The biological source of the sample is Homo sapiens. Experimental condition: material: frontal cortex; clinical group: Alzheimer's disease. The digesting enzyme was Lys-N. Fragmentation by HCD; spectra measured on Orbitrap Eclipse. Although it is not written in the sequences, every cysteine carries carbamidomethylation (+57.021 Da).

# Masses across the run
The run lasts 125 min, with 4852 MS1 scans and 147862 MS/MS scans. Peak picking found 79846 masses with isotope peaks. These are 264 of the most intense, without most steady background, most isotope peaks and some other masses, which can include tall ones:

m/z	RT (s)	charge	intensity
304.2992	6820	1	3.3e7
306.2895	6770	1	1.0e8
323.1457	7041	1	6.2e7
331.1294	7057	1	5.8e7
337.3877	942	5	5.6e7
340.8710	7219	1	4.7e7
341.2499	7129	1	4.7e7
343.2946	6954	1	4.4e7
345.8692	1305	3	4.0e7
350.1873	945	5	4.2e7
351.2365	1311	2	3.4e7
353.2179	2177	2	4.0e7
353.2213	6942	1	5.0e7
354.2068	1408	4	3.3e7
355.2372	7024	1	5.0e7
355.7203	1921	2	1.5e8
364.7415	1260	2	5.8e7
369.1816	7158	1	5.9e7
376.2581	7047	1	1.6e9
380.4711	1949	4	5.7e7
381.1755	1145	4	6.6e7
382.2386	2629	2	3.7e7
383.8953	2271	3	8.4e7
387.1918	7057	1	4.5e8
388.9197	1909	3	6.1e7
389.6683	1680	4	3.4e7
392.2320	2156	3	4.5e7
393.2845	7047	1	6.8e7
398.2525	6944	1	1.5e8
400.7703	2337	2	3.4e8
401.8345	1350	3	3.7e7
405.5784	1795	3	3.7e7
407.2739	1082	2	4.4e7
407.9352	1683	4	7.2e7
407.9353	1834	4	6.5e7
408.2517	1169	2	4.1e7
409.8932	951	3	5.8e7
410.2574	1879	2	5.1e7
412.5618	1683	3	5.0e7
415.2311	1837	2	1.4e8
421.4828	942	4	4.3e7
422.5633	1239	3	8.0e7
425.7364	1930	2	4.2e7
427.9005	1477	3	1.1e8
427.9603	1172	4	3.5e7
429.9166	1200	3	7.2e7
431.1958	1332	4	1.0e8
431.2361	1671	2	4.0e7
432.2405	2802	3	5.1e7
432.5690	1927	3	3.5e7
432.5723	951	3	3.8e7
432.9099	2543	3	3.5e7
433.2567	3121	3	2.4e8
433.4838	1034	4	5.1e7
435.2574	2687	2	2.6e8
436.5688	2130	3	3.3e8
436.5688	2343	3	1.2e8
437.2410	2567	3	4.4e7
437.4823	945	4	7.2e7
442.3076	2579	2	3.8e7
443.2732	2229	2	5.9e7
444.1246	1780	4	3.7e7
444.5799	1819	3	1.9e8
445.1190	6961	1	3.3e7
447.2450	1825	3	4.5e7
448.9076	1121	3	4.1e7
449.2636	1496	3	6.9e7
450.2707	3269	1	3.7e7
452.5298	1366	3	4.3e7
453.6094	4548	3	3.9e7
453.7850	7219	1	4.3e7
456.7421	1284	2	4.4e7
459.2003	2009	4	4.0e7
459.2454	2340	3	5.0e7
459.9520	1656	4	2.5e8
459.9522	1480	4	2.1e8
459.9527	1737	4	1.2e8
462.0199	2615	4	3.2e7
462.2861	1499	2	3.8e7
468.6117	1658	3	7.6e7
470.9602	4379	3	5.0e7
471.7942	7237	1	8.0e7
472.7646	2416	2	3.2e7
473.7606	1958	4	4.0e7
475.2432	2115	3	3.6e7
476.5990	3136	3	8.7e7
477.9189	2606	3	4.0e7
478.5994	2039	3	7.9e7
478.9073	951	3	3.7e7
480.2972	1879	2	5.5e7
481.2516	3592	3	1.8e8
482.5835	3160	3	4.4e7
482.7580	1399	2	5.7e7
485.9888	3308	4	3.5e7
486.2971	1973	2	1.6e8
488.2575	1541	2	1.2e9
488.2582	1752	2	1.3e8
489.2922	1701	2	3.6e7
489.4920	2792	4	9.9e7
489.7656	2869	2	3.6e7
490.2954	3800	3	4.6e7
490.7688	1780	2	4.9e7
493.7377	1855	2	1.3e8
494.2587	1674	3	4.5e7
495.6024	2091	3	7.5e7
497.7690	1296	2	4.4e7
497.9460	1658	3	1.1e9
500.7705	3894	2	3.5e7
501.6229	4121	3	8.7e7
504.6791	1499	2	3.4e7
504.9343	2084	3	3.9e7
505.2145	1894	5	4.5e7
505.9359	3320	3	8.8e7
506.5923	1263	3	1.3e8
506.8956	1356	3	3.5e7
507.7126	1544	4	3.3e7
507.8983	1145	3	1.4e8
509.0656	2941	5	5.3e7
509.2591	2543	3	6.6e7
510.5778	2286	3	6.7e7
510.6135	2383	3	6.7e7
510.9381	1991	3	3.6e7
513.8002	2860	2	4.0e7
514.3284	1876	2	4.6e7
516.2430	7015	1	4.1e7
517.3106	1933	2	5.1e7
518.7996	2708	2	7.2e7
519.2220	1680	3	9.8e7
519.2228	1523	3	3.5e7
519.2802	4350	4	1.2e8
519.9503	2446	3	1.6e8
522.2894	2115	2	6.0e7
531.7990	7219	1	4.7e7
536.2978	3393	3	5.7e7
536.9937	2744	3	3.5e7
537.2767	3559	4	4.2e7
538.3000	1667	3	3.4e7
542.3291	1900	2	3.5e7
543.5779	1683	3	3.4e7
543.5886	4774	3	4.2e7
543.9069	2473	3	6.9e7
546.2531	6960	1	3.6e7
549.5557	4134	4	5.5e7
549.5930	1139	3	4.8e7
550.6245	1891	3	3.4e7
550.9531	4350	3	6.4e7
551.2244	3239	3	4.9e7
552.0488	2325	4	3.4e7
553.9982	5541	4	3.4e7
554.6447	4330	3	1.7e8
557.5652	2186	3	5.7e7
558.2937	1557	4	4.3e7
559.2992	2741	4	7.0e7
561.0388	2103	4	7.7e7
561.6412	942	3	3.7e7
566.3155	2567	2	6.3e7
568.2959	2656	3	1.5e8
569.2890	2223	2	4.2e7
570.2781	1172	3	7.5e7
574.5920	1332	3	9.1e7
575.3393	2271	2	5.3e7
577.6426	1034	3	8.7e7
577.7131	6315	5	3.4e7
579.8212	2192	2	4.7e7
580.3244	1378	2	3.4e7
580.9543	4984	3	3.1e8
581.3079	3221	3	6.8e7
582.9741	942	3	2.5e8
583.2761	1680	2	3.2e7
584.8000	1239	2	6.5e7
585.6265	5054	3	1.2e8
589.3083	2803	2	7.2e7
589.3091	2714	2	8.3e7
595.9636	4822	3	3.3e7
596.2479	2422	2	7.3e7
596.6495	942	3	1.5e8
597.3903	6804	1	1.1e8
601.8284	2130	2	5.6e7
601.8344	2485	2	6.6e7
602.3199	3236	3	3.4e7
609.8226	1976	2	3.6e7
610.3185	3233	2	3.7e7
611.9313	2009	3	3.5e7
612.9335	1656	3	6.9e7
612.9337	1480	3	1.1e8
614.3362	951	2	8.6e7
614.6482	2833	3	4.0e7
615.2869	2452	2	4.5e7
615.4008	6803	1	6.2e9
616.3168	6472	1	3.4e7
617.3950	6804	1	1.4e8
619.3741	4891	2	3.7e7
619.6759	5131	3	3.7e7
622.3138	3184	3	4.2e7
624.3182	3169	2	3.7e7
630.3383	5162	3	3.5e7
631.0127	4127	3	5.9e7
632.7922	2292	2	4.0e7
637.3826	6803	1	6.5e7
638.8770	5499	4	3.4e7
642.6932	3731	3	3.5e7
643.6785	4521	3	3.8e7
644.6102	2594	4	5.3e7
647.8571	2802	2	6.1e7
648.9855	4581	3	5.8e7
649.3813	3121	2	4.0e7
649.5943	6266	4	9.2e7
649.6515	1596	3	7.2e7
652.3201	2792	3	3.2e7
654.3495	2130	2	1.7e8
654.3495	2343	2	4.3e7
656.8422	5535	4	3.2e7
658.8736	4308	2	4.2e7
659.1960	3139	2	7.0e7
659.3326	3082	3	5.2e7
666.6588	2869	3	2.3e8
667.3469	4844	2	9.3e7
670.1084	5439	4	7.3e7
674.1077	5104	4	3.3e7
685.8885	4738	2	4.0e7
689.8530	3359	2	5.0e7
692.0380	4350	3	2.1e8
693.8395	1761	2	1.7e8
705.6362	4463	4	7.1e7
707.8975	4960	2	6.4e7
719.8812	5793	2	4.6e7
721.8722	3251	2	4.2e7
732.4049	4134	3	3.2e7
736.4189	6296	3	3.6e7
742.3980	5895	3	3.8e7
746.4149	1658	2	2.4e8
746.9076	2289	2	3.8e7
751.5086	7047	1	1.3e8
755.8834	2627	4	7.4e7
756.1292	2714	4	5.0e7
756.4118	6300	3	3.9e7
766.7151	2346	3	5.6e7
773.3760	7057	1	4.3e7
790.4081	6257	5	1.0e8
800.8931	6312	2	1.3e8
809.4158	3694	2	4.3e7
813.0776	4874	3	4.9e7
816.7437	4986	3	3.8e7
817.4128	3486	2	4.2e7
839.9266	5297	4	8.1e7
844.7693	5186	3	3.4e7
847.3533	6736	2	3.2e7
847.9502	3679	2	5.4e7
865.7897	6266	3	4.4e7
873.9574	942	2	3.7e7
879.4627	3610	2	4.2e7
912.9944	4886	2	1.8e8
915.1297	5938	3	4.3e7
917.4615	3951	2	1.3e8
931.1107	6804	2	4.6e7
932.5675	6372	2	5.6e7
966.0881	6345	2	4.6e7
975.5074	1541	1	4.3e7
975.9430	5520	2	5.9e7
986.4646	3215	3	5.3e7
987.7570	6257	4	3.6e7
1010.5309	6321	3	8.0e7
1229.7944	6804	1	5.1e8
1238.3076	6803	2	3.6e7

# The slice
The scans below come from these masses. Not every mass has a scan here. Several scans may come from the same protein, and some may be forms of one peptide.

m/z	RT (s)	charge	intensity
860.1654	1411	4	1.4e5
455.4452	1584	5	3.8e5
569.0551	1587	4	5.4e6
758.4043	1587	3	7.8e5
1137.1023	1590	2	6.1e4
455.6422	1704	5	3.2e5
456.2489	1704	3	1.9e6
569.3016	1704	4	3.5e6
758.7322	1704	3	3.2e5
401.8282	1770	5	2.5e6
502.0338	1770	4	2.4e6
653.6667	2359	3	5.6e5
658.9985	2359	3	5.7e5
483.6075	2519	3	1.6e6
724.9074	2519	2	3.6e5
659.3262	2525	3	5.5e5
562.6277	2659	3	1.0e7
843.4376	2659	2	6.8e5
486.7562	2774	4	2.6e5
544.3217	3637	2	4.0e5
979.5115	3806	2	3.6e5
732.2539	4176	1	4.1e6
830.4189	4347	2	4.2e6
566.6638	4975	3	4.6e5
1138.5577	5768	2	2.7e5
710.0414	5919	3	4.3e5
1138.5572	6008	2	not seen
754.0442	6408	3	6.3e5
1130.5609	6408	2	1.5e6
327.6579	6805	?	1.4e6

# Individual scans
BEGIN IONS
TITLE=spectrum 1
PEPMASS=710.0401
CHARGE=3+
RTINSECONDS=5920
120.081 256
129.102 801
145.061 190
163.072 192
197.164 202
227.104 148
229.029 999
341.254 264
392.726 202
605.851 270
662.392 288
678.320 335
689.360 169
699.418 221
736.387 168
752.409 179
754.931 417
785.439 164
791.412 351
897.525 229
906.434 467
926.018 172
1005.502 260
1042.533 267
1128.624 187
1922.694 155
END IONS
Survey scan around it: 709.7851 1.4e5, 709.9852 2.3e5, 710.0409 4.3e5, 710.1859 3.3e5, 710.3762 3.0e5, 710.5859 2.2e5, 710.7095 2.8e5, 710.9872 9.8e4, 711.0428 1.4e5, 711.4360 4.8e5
Sequence: KRTPMGLLLEALGQEQEAGS
Confidence: high, 90%
Fragment assignments:
y2	163.072
b7^2	392.726
b8	897.525
b11^2	605.851
b12^2	662.392
b14^2	754.931
y2-H2O	145.061

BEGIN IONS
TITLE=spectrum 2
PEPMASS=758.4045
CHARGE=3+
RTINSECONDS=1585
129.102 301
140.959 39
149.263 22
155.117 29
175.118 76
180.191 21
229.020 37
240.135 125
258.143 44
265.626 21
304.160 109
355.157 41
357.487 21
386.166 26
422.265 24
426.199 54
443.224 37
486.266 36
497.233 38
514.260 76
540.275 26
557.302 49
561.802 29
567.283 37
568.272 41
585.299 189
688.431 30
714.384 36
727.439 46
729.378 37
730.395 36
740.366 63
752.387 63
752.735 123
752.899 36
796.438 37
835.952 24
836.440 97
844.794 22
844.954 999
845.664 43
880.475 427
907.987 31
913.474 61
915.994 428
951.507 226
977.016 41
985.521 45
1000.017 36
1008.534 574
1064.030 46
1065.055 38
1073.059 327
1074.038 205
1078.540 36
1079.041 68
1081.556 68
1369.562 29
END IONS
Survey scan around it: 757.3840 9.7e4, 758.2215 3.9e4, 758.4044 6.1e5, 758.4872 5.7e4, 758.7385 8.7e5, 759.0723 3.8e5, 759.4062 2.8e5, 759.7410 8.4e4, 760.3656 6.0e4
Sequence: KENAAAPSPVRAPAPSPAKEER
Confidence: very high, 99%
Fragment assignments:
y1	175.118
y2	304.160
y6	729.378
y8	913.474
y10	1081.556
y15^2	796.438
y16^2	844.954
y17^2	880.475
y18^2	915.994
y19^2	951.507
y20^2	1008.534
y21^2	1073.059
b2	258.143
b4	443.224
b5	514.260
b6	585.299
b20^2	985.521
y16-H2O^2	835.952
y16-NH3^2	836.440
y20-NH3^2	1000.017
y21-H2O^2	1064.030
b2-H2O	240.135
b3-NH3	355.157
b4-NH3	426.199
b5-NH3	497.233
b6-H2O	567.283
b6-NH3	568.272
b20-NH3^2	977.016
a5	486.266
a6	557.302
parent-H2O^3	752.387
parent-NH3^3	752.735
ENAA internal	386.166

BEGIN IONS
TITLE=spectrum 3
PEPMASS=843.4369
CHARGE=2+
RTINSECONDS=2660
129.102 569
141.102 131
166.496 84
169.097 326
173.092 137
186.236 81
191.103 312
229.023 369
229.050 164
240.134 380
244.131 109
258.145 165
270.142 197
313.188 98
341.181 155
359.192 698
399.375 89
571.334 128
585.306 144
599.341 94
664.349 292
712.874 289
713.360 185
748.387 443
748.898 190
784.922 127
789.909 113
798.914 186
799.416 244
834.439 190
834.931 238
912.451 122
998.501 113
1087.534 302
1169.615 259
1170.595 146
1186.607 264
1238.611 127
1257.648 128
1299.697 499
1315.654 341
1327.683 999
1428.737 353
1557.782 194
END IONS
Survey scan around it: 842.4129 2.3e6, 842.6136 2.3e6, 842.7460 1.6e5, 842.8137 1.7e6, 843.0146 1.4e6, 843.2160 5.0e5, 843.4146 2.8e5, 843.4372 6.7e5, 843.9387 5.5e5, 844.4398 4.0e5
Sequence: KEIEVLERGDSAPATA
Confidence: very high, 99%
Fragment assignments:
y2	191.103
y4	359.192
y11	1087.534
y12	1186.607
y13	1315.654
y14	1428.737
y15	1557.782
b2	258.145
b5	599.341
b10	1169.615
b10^2	585.306
b12	1327.683
b12^2	664.349
b13^2	712.874
b14^2	748.387
b15^2	798.914
y2-H2O	173.092
y3-H2O	244.131
y4-H2O	341.181
b2-H2O	240.134
b15-H2O^2	789.909
a12	1299.697
parent-H2O^2	834.439
parent-NH3^2	834.931
AP-CO internal	141.102
AP internal	169.097
PAT internal	270.142
b15^2 iso1	799.416

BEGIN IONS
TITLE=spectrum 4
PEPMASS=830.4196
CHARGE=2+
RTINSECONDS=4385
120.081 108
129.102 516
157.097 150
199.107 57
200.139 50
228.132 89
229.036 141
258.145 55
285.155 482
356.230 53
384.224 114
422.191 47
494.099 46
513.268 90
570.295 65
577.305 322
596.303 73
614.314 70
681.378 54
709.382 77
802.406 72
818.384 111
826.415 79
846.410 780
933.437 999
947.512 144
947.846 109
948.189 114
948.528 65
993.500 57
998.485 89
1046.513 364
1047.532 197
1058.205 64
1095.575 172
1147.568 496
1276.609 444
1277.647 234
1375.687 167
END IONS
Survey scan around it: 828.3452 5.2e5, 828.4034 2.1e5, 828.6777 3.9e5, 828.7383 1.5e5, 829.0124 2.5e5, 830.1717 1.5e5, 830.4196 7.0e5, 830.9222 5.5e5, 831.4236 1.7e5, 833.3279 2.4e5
Sequence: GVQVETISPGDGRTFP
Confidence: very high, 99%
Fragment assignments:
y5	577.305
y8	846.410
y9	933.437
y10	1046.513
y11	1147.568
y12	1276.609
y13	1375.687
b2	157.097
b3	285.155
b4	384.224
b5	513.268
b6	614.314
b6-H2O	596.303
b7-H2O	709.382
a2	129.102
a4	356.230
VQ-CO internal	200.139
VQ internal	228.132
immonium F	120.081

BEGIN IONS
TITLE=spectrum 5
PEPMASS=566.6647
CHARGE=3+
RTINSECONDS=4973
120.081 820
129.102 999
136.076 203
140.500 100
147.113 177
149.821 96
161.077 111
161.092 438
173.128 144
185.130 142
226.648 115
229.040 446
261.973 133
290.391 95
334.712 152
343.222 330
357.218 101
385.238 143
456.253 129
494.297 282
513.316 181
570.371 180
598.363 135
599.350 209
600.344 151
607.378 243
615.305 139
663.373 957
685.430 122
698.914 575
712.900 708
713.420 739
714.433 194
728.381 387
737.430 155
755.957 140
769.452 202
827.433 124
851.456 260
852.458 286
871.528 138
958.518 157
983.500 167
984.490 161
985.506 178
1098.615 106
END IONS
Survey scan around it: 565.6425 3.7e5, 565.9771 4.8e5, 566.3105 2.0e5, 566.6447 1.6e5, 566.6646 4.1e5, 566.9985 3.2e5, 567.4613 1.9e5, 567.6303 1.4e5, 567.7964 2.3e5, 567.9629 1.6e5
Sequence: KVEEEIVTLRQVLAA
Confidence: very high, 99%
Fragment assignments:
y2	161.092
y8	871.528
b3	357.218
b5	615.305
b6	728.381
b10^2	599.350
b11^2	663.373
b12^2	712.900
b13^2	769.452
y11-NH3^2	598.363

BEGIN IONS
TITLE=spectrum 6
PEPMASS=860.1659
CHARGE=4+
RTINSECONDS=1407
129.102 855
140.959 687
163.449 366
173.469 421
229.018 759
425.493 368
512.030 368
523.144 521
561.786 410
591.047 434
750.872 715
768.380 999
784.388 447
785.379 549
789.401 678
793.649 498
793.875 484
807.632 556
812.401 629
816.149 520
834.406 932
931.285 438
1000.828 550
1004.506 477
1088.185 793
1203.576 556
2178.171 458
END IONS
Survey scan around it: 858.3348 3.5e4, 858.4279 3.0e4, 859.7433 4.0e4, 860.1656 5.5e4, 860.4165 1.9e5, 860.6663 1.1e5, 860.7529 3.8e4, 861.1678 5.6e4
Sequence: unknown

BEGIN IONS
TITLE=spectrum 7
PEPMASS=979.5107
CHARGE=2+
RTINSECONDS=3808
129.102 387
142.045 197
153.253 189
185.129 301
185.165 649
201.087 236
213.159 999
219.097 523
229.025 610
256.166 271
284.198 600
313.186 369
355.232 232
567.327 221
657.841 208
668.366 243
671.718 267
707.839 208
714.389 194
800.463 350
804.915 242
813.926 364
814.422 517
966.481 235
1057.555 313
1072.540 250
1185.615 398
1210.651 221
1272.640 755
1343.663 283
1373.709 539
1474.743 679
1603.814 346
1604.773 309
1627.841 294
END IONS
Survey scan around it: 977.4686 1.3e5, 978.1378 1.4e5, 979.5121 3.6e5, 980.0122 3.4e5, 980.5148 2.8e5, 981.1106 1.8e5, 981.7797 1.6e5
Sequence: VLAAETTSQQERLQAIAE
Confidence: very high, 99%
Fragment assignments:
y2	219.097
y7	800.463
y9	1057.555
y10	1185.615
y11	1272.640
y12	1373.709
y13	1474.743
y14	1603.814
b2	213.159
b3	284.198
b4	355.232
b12^2	657.841
b13^2	714.389
b15^2	813.926
y2-H2O	201.087
b7-H2O	668.366
b15-H2O^2	804.915
a2	185.165
LA internal	185.129
LAA internal	256.166
LQA internal	313.186
b15^2 iso1	814.422

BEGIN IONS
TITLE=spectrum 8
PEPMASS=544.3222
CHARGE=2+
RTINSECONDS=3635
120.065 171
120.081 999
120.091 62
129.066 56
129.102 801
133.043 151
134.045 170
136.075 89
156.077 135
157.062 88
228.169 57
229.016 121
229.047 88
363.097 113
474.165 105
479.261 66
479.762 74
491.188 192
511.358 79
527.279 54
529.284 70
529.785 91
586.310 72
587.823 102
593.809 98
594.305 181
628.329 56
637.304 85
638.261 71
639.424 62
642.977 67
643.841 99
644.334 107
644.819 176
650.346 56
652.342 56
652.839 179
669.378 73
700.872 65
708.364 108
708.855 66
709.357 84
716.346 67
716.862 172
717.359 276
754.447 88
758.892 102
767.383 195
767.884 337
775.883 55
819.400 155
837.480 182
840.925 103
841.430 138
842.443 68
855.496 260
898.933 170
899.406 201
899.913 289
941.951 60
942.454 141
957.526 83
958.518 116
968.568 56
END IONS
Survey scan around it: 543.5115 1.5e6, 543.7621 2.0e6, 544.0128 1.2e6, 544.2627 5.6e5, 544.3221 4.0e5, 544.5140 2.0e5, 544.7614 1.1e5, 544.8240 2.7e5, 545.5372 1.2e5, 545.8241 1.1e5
Sequence: KVLGLQDTIT
Confidence: high, 90%
Fragment assignments:
y1	120.065
b2	228.169
b5	511.358
b6	639.424
b7	754.447
b8	855.496
b9	968.568
b8-H2O	837.480

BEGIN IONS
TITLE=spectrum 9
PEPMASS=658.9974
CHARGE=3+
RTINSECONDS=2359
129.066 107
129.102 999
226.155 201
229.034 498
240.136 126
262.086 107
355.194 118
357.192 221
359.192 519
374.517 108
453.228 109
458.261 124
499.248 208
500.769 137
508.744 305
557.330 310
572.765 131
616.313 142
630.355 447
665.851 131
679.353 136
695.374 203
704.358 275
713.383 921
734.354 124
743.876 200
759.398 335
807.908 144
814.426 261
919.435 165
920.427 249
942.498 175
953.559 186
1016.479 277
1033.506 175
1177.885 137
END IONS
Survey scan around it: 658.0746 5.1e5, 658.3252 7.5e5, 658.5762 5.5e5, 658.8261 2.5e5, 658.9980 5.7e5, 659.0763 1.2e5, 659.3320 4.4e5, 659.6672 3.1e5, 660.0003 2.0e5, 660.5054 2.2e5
Sequence: KTEVVM(+15.99)NSQQTPVGTPKD
Confidence: high, 90%
Fragment assignments:
y7	713.383
y7^2	357.192
y8	814.426
y9	942.498
b3	359.192
b4	458.261
b5	557.330
b6	704.358
b8^2	453.228
b9	1033.506
y5-H2O	499.248
y7-H2O	695.374
b9-NH3	1016.479
b9-NH3^2	508.744
b10-NH3^2	572.765
PK internal	226.155
M(+15.99)N internal	262.086

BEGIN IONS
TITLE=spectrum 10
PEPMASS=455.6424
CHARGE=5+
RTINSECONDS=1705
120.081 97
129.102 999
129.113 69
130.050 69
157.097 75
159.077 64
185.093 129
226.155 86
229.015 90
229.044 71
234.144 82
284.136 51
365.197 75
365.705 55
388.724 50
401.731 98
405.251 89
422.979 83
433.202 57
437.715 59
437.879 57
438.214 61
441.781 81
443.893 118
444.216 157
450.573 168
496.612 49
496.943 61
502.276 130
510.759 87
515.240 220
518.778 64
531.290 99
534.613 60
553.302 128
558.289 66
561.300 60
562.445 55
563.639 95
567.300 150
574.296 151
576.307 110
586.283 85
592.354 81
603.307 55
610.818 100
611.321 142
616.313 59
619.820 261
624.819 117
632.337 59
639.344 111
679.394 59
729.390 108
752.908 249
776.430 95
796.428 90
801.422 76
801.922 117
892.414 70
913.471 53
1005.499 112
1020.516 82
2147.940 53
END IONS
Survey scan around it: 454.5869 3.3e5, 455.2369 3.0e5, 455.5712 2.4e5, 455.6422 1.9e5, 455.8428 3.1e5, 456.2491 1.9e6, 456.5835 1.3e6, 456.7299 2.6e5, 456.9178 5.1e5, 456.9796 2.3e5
Against scan 2, this peptide measures about 0.98 Da heavier. Shared peaks include that scan's y6, y8 and y15^2. Shifted by that mass: that scan's b4 to 444.216, b5 to 515.240, b6 to 586.283.
Sequence: KEN(+0.98)AAAPSPVRAPAPSPAKEER
Confidence: high, 85%
Other candidates: none of these, very low, 15%
Fragment assignments:
y3	433.202
y4	561.300
y5	632.337
y6	729.390
y6^2	365.197
y8	913.471
y14^2	752.908
y14^3	502.276
y15^2	796.428
y15^3	531.290
y16^3	563.639
b4	444.216
b5	515.240
b6	586.283
a6	558.289
PVRAPA internal	592.354
immonium R	129.113

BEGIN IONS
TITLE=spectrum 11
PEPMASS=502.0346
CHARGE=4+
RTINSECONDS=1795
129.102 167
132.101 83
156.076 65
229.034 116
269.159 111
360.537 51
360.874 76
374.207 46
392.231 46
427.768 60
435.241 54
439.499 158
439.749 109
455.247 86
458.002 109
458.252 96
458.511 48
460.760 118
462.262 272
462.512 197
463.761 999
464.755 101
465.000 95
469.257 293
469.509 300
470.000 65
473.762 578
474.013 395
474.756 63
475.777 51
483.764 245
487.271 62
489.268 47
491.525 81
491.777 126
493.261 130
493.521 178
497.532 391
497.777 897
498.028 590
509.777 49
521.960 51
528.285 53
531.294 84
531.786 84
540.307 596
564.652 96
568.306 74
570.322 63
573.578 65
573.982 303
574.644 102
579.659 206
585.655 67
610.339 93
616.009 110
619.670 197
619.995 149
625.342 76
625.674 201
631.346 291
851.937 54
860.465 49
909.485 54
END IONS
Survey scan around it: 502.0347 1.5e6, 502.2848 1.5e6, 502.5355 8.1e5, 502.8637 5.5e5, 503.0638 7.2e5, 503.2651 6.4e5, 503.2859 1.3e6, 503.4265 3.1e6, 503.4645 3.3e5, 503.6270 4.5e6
Sequence: KRRQLEDERRQLQHL
Confidence: high, 90%
Fragment assignments:
y1	132.101
y2	269.159
y7^2	475.777
y8^2	540.307
y8^3	360.537
b7^2	463.761
b8^2	528.285
b13^3	579.659
b14^3	625.342
y8-H2O^2	531.294
y8-NH3^2	531.786
b7-NH3	909.485
b7-NH3^2	455.247
b13-NH3^2	860.465
parent-H2O^4	497.532
parent-NH3^4	497.777
parent-NH3^4 iso1	498.028

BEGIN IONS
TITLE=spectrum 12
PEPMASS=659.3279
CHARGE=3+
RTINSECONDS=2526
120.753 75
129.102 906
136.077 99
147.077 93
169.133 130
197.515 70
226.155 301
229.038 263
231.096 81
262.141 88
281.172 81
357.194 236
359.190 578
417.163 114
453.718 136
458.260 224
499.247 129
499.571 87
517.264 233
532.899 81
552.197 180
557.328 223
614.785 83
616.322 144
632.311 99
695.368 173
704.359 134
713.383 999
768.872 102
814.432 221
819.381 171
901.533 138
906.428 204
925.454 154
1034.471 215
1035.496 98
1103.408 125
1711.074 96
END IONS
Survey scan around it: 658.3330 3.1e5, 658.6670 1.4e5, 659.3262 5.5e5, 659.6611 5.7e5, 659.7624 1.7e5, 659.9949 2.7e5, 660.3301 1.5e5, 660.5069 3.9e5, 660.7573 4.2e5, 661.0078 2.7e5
Relative to scan 9, this peptide measures about 0.99 Da heavier. The peaks in common include scan 9's b3, b4, b5, b6, y7, y7^2 and y8. Shifted by that mass, divided by the ion's charge: scan 9's b8^2 to 453.718.
Sequence: KTEVVM(+15.99)N(+0.98)SQQTPVGTPKD
Confidence: very high, 98%
Fragment assignments:
y2	262.141
y5	517.264
y6	616.322
y7	713.383
y7^2	357.194
y8	814.432
b3	359.190
b4	458.260
b5	557.328
b6	704.359
b7	819.381
b8	906.428
b8^2	453.718
b9	1034.471
y5-H2O	499.247
y7-H2O	695.368
y9-NH3	925.454
PK internal	226.155
TE internal	231.096

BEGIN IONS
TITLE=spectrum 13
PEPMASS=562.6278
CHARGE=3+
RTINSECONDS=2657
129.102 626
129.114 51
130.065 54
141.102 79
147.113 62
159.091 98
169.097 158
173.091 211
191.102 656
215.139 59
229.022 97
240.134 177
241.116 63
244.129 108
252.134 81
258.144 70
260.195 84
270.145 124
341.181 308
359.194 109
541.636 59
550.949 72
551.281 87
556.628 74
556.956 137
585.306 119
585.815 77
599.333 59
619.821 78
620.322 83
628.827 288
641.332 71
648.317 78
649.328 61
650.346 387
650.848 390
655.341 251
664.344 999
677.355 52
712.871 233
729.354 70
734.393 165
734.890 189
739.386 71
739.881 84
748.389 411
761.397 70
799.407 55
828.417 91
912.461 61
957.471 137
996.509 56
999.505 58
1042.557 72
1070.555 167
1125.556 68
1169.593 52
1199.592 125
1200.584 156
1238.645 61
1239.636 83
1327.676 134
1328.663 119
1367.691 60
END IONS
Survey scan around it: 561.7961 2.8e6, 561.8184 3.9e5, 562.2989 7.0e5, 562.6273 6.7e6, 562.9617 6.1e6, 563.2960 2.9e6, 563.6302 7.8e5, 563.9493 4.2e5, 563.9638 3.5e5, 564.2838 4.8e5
The same neutral mass as scan 3, in a different charge state and at about the same time. The peaks in common include that scan's b5, b10^2, b12, b12^2, b13^2, b14^2, y2 and y4.
Sequence: KEIEVLERGDSAPATA
Confidence: high, 90%
Fragment assignments:
y2	191.102
y4	359.194
b2	258.144
b5	599.333
b10^2	585.306
b11^2	628.827
b12	1327.676
b12^2	664.344
b13^2	712.871
b14^2	748.389
y2-H2O	173.091
y3-H2O	244.129
y4-H2O	341.181
b2-H2O	240.134
b2-NH3	241.116
b11-H2O	1238.645
b11-H2O^2	619.821
b12-H2O^2	655.341
b14-H2O^2	739.386
b14-NH3^2	739.881
parent-H2O^3	556.628
parent-NH3^3	556.956
AP-CO internal	141.102
AP internal	169.097
PAT-H2O internal	252.134
PAT internal	270.145
immonium R	129.114
b11-H2O^2 iso1	620.322

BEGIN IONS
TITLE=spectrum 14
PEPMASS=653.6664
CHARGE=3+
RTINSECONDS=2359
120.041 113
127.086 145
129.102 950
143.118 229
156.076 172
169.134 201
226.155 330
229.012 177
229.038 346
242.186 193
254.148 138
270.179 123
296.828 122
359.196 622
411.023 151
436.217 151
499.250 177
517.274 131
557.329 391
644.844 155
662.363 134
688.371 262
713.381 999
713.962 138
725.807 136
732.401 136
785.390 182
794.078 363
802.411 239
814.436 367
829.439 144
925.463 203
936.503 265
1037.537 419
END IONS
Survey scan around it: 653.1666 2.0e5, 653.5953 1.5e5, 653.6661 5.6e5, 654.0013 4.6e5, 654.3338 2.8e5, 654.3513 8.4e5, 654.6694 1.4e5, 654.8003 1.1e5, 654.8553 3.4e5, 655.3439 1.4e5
Compared with scan 9, the neutral mass is about 15.99 Da lighter. The peaks in common include that scan's b3, b5, y7 and y8. Shifted by that mass: scan 9's b6 to 688.371.
Sequence: KTEVVMNSQQTPVGTPKD
Confidence: high, 90%
Fragment assignments:
y7	713.381
y8	814.436
b3	359.196
b5	557.329
b6	688.371
b7	802.411
y5-H2O	499.250
y9-NH3	925.463
b7-NH3	785.390
b8-H2O^2	436.217
PVG internal	254.148

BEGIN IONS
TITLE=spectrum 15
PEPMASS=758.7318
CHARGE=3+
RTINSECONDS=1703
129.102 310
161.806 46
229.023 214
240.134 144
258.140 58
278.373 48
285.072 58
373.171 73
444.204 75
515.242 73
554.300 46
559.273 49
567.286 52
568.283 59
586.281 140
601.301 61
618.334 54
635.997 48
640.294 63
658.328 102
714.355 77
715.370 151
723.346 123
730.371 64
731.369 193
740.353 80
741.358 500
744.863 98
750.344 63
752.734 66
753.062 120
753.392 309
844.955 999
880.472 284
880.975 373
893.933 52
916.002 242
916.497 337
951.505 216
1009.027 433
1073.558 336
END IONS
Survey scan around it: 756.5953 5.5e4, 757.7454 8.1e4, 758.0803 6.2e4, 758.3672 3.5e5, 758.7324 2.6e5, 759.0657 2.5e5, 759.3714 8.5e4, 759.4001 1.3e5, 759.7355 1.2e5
Against scan 2, the neutral mass is about 0.98 Da heavier. Recurring here: scan 2's y16^2, y17^2, y18^2 and y19^2. Moved by the same mass, divided by the ion's charge: scan 2's b4 to 444.204, b5 to 515.242, b6 to 586.281, y20^2 to 1009.027, y21^2 to 1073.558.
Sequence: KEN(+0.98)AAAPSPVRAPAPSPAKEER
Confidence: high, 90%
Fragment assignments:
y16^2	844.955
y17^2	880.472
y18^2	916.002
y19^2	951.505
y20^2	1009.027
y21^2	1073.558
b3	373.171
b4	444.204
b5	515.242
b6	586.281
b2-H2O	240.134
b6-H2O	568.283
parent-H2O^3	752.734
parent-NH3^3	753.062
parent-NH3^3 iso1	753.392
y17^2 iso1	880.975
y18^2 iso1	916.497

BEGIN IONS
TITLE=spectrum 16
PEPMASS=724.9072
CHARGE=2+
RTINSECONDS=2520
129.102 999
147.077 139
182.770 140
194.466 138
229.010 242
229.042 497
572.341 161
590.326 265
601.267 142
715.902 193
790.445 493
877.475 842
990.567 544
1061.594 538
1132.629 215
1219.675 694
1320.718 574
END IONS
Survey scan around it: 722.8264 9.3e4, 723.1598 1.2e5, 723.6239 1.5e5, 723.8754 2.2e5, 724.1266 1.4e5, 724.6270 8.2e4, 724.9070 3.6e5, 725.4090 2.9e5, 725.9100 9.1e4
Sequence: KTSAALSTVGSAISR
Confidence: very high, 99%
Fragment assignments:
y6	590.326
y8	790.445
y9	877.475
y10	990.567
y11	1061.594
y12	1132.629
y13	1219.675
y14	1320.718
b6	572.341
parent-H2O^2	715.902

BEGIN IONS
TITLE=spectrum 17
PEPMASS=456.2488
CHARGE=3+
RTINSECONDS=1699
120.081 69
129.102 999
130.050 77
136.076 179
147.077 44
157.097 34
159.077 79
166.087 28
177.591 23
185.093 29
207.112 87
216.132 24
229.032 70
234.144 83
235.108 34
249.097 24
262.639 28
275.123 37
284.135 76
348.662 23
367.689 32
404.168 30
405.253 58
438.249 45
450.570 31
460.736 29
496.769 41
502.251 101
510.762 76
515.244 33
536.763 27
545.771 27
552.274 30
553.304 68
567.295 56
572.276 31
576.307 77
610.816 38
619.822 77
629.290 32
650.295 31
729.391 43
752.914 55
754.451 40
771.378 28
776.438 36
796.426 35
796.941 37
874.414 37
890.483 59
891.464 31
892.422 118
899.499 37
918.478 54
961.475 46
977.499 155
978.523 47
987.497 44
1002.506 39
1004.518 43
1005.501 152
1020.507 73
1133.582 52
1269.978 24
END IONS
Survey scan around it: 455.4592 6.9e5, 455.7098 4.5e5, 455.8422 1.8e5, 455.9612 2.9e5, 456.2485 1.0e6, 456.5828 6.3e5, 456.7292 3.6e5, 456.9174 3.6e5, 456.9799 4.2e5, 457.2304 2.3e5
Sequence: KSFEDRVGTIKS
Confidence: very high, 99%
Fragment assignments:
y2	234.144
y8^2	438.249
y9	1004.518
y10^2	576.307
y11^2	619.822
b2	216.132
b9	1020.507
b9^2	510.762
b10	1133.582
b10^2	567.295
y9-NH3	987.497
y11-H2O^2	610.816
b9-H2O	1002.506
b9-NH3^2	502.251
parent-NH3^3	450.570
immonium F	120.081

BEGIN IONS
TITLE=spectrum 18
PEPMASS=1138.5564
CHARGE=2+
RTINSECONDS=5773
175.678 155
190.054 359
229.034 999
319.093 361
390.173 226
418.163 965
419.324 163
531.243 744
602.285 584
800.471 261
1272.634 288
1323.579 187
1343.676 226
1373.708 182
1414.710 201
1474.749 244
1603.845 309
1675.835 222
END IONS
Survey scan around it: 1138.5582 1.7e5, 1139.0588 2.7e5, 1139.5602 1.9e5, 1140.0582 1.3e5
Against scan 7, this peptide measures about 318.09 Da heavier. Recurring here: that scan's y7, y11, y12 and y13. Moved by the same mass: that scan's b2 to 531.243 (b4 here), b3 to 602.285 (b5 here).
Sequence: (+42.01)-M(+15.99)EVLAAETTSQQERLQAIAE
Confidence: high, 90%
Fragment assignments:
y7	800.471
y11	1272.634
y12	1373.708
y13	1474.749
b1	190.054
b2	319.093
b3	418.163
b4	531.243
b5	602.285
a3	390.173

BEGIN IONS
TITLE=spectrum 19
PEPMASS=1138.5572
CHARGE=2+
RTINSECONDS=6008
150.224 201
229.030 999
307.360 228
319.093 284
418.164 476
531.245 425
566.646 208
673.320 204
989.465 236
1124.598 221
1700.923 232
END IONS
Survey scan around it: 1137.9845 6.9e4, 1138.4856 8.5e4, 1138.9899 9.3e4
The same precursor as scan 18, but 4 min later. The peaks in common include that scan's b2, b3 and b4.
Sequence: (+42.01)-M(+15.99)EVLAAETTSQQERLQAIAE
Confidence: low, 60%
Other candidates: none of these, low, 40%
Fragment assignments:
b2	319.093
b3	418.164
b4	531.245
b6	673.320

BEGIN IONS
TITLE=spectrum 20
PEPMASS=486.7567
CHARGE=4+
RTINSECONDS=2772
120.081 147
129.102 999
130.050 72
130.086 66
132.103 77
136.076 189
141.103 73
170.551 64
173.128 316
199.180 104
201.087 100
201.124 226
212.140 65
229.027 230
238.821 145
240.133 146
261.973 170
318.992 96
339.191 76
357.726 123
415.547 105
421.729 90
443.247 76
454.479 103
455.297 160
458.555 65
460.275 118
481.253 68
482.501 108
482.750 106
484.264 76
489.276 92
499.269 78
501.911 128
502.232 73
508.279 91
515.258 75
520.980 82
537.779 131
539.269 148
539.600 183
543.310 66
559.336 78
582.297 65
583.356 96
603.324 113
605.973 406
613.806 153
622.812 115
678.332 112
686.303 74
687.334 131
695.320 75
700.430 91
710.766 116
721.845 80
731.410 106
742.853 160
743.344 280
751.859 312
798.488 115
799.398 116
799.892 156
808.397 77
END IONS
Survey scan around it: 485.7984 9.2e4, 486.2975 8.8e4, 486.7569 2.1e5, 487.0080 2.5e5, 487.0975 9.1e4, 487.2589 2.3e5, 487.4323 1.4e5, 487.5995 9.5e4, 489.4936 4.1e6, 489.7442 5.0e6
Sequence: KSLIEEGGDWDRRNRL
Confidence: very high, 99%
Fragment assignments:
y1	132.103
y5^2	357.726
y5^3	238.821
y7^2	508.279
y7^3	339.191
y10^2	622.812
y10^3	415.547
y11^2	687.334
y11^3	458.555
y12^2	751.859
y13^2	808.397
y13^3	539.269
y15^3	605.973
y7-H2O^2	499.269
y10-H2O^2	613.806
y11-H2O^2	678.332
y12-H2O^2	742.853
y12-NH3^2	743.344
y13-H2O^2	799.398
y13-NH3^2	799.892
parent-NH3^4	482.501
SLIE internal	443.247
RRNR internal	583.356
parent-NH3^4 iso1	482.750
y13^3 iso1	539.600

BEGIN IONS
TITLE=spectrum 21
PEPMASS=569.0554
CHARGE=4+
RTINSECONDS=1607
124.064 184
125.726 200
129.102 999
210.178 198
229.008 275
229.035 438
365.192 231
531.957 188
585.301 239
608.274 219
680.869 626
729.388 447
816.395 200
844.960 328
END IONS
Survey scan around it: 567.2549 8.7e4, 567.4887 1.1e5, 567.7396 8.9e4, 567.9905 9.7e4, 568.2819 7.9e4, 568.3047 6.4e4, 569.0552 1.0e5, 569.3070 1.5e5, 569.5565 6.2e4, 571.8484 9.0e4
The same neutral mass as scan 2, at another charge and at about the same time. Shared peaks include scan 2's b6, y6 and y16^2.
Sequence: KENAAAPSPVRAPAPSPAKEER
Confidence: low, 60%
Other candidates: none of these, low, 40%
Fragment assignments:
y6	729.388
y6^2	365.192
y16^2	844.960
b6	585.301
b14^2	680.869

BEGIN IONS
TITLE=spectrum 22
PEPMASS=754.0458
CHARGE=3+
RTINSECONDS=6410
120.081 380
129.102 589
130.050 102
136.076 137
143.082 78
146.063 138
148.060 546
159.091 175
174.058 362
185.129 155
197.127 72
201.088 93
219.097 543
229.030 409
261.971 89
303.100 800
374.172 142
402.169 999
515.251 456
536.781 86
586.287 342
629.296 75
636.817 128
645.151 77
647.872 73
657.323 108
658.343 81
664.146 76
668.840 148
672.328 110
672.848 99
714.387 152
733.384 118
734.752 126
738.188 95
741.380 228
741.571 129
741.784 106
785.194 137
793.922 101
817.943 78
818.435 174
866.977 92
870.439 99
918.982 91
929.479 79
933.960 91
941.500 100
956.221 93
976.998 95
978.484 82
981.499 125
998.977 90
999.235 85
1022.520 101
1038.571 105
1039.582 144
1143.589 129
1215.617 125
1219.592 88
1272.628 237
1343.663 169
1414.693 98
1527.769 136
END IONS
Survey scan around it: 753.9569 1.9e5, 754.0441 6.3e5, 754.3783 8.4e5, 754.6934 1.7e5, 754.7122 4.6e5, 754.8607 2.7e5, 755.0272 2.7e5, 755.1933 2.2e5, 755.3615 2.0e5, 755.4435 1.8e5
Sequence: (+42.01)-MEVLAAETTSQQERLQAIAE
Confidence: high, 90%
Fragment assignments:
y1	148.060
y2	219.097
b1	174.058
b2	303.100
b3	402.169
b4	515.251
b5	586.287
b6	657.323
y1-H2O	130.050
y2-H2O	201.088
a1	146.063
a3	374.172
AA internal	143.082
LA internal	185.129

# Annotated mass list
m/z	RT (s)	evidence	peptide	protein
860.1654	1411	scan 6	unknown	-
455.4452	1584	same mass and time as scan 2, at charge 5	KENAAAPSPVRAPAPSPAKEER	PALM
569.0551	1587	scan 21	KENAAAPSPVRAPAPSPAKEER (uncertain)	PALM, if the peptide is right
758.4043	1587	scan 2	KENAAAPSPVRAPAPSPAKEER	PALM
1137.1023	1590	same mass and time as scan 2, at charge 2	KENAAAPSPVRAPAPSPAKEER	PALM
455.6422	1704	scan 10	KEN(+0.98)AAAPSPVRAPAPSPAKEER	PALM
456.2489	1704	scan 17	KSFEDRVGTIKS	TPD52L2
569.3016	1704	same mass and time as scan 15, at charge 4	KEN(+0.98)AAAPSPVRAPAPSPAKEER	PALM
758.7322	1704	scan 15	KEN(+0.98)AAAPSPVRAPAPSPAKEER	PALM
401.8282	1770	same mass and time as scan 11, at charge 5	KRRQLEDERRQLQHL	PALM
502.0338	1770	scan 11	KRRQLEDERRQLQHL	PALM
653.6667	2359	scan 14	KTEVVMNSQQTPVGTPKD	PALM
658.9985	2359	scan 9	KTEVVM(+15.99)NSQQTPVGTPKD	PALM
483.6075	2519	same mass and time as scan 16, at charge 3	KTSAALSTVGSAISR	TPD52L2
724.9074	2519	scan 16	KTSAALSTVGSAISR	TPD52L2
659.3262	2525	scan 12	KTEVVM(+15.99)N(+0.98)SQQTPVGTPKD	PALM
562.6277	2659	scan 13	KEIEVLERGDSAPATA	PALM
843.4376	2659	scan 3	KEIEVLERGDSAPATA	PALM
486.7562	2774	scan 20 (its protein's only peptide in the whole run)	KSLIEEGGDWDRRNRL	PSMD6 (rests on one peptide)
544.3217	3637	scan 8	KVLGLQDTIT	PALM
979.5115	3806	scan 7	VLAAETTSQQERLQAIAE	PALM
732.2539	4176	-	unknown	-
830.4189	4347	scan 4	GVQVETISPGDGRTFP	FKBP1A
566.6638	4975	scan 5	KVEEEIVTLRQVLAA	TPD52L2
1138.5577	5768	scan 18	(+42.01)-M(+15.99)EVLAAETTSQQERLQAIAE	PALM
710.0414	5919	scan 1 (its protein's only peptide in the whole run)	KRTPMGLLLEALGQEQEAGS	PRAF2 (rests on one peptide)
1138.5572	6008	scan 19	(+42.01)-M(+15.99)EVLAAETTSQQERLQAIAE (uncertain)	PALM, if the peptide is right
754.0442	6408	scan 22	(+42.01)-MEVLAAETTSQQERLQAIAE	PALM
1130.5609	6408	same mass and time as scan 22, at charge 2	(+42.01)-MEVLAAETTSQQERLQAIAE	PALM
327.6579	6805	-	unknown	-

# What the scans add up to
- Scans 2, 3, 7, 8, 9, 10, 11, 12, 13, 14, 15, 18 and 22: 7 peptides of Paralemmin-1 (PALM, O75781). These scans cover residues 1-20, 31-45, 93-148 and 316-325 of its 387 residues. Scans 19 and 21 may belong here too.
- Scans 5, 16 and 17: 3 peptides of Tumor protein D54 (TPD52L2, O43399). These scans cover residues 55-69, 139-153 and 165-176 of its 206 residues.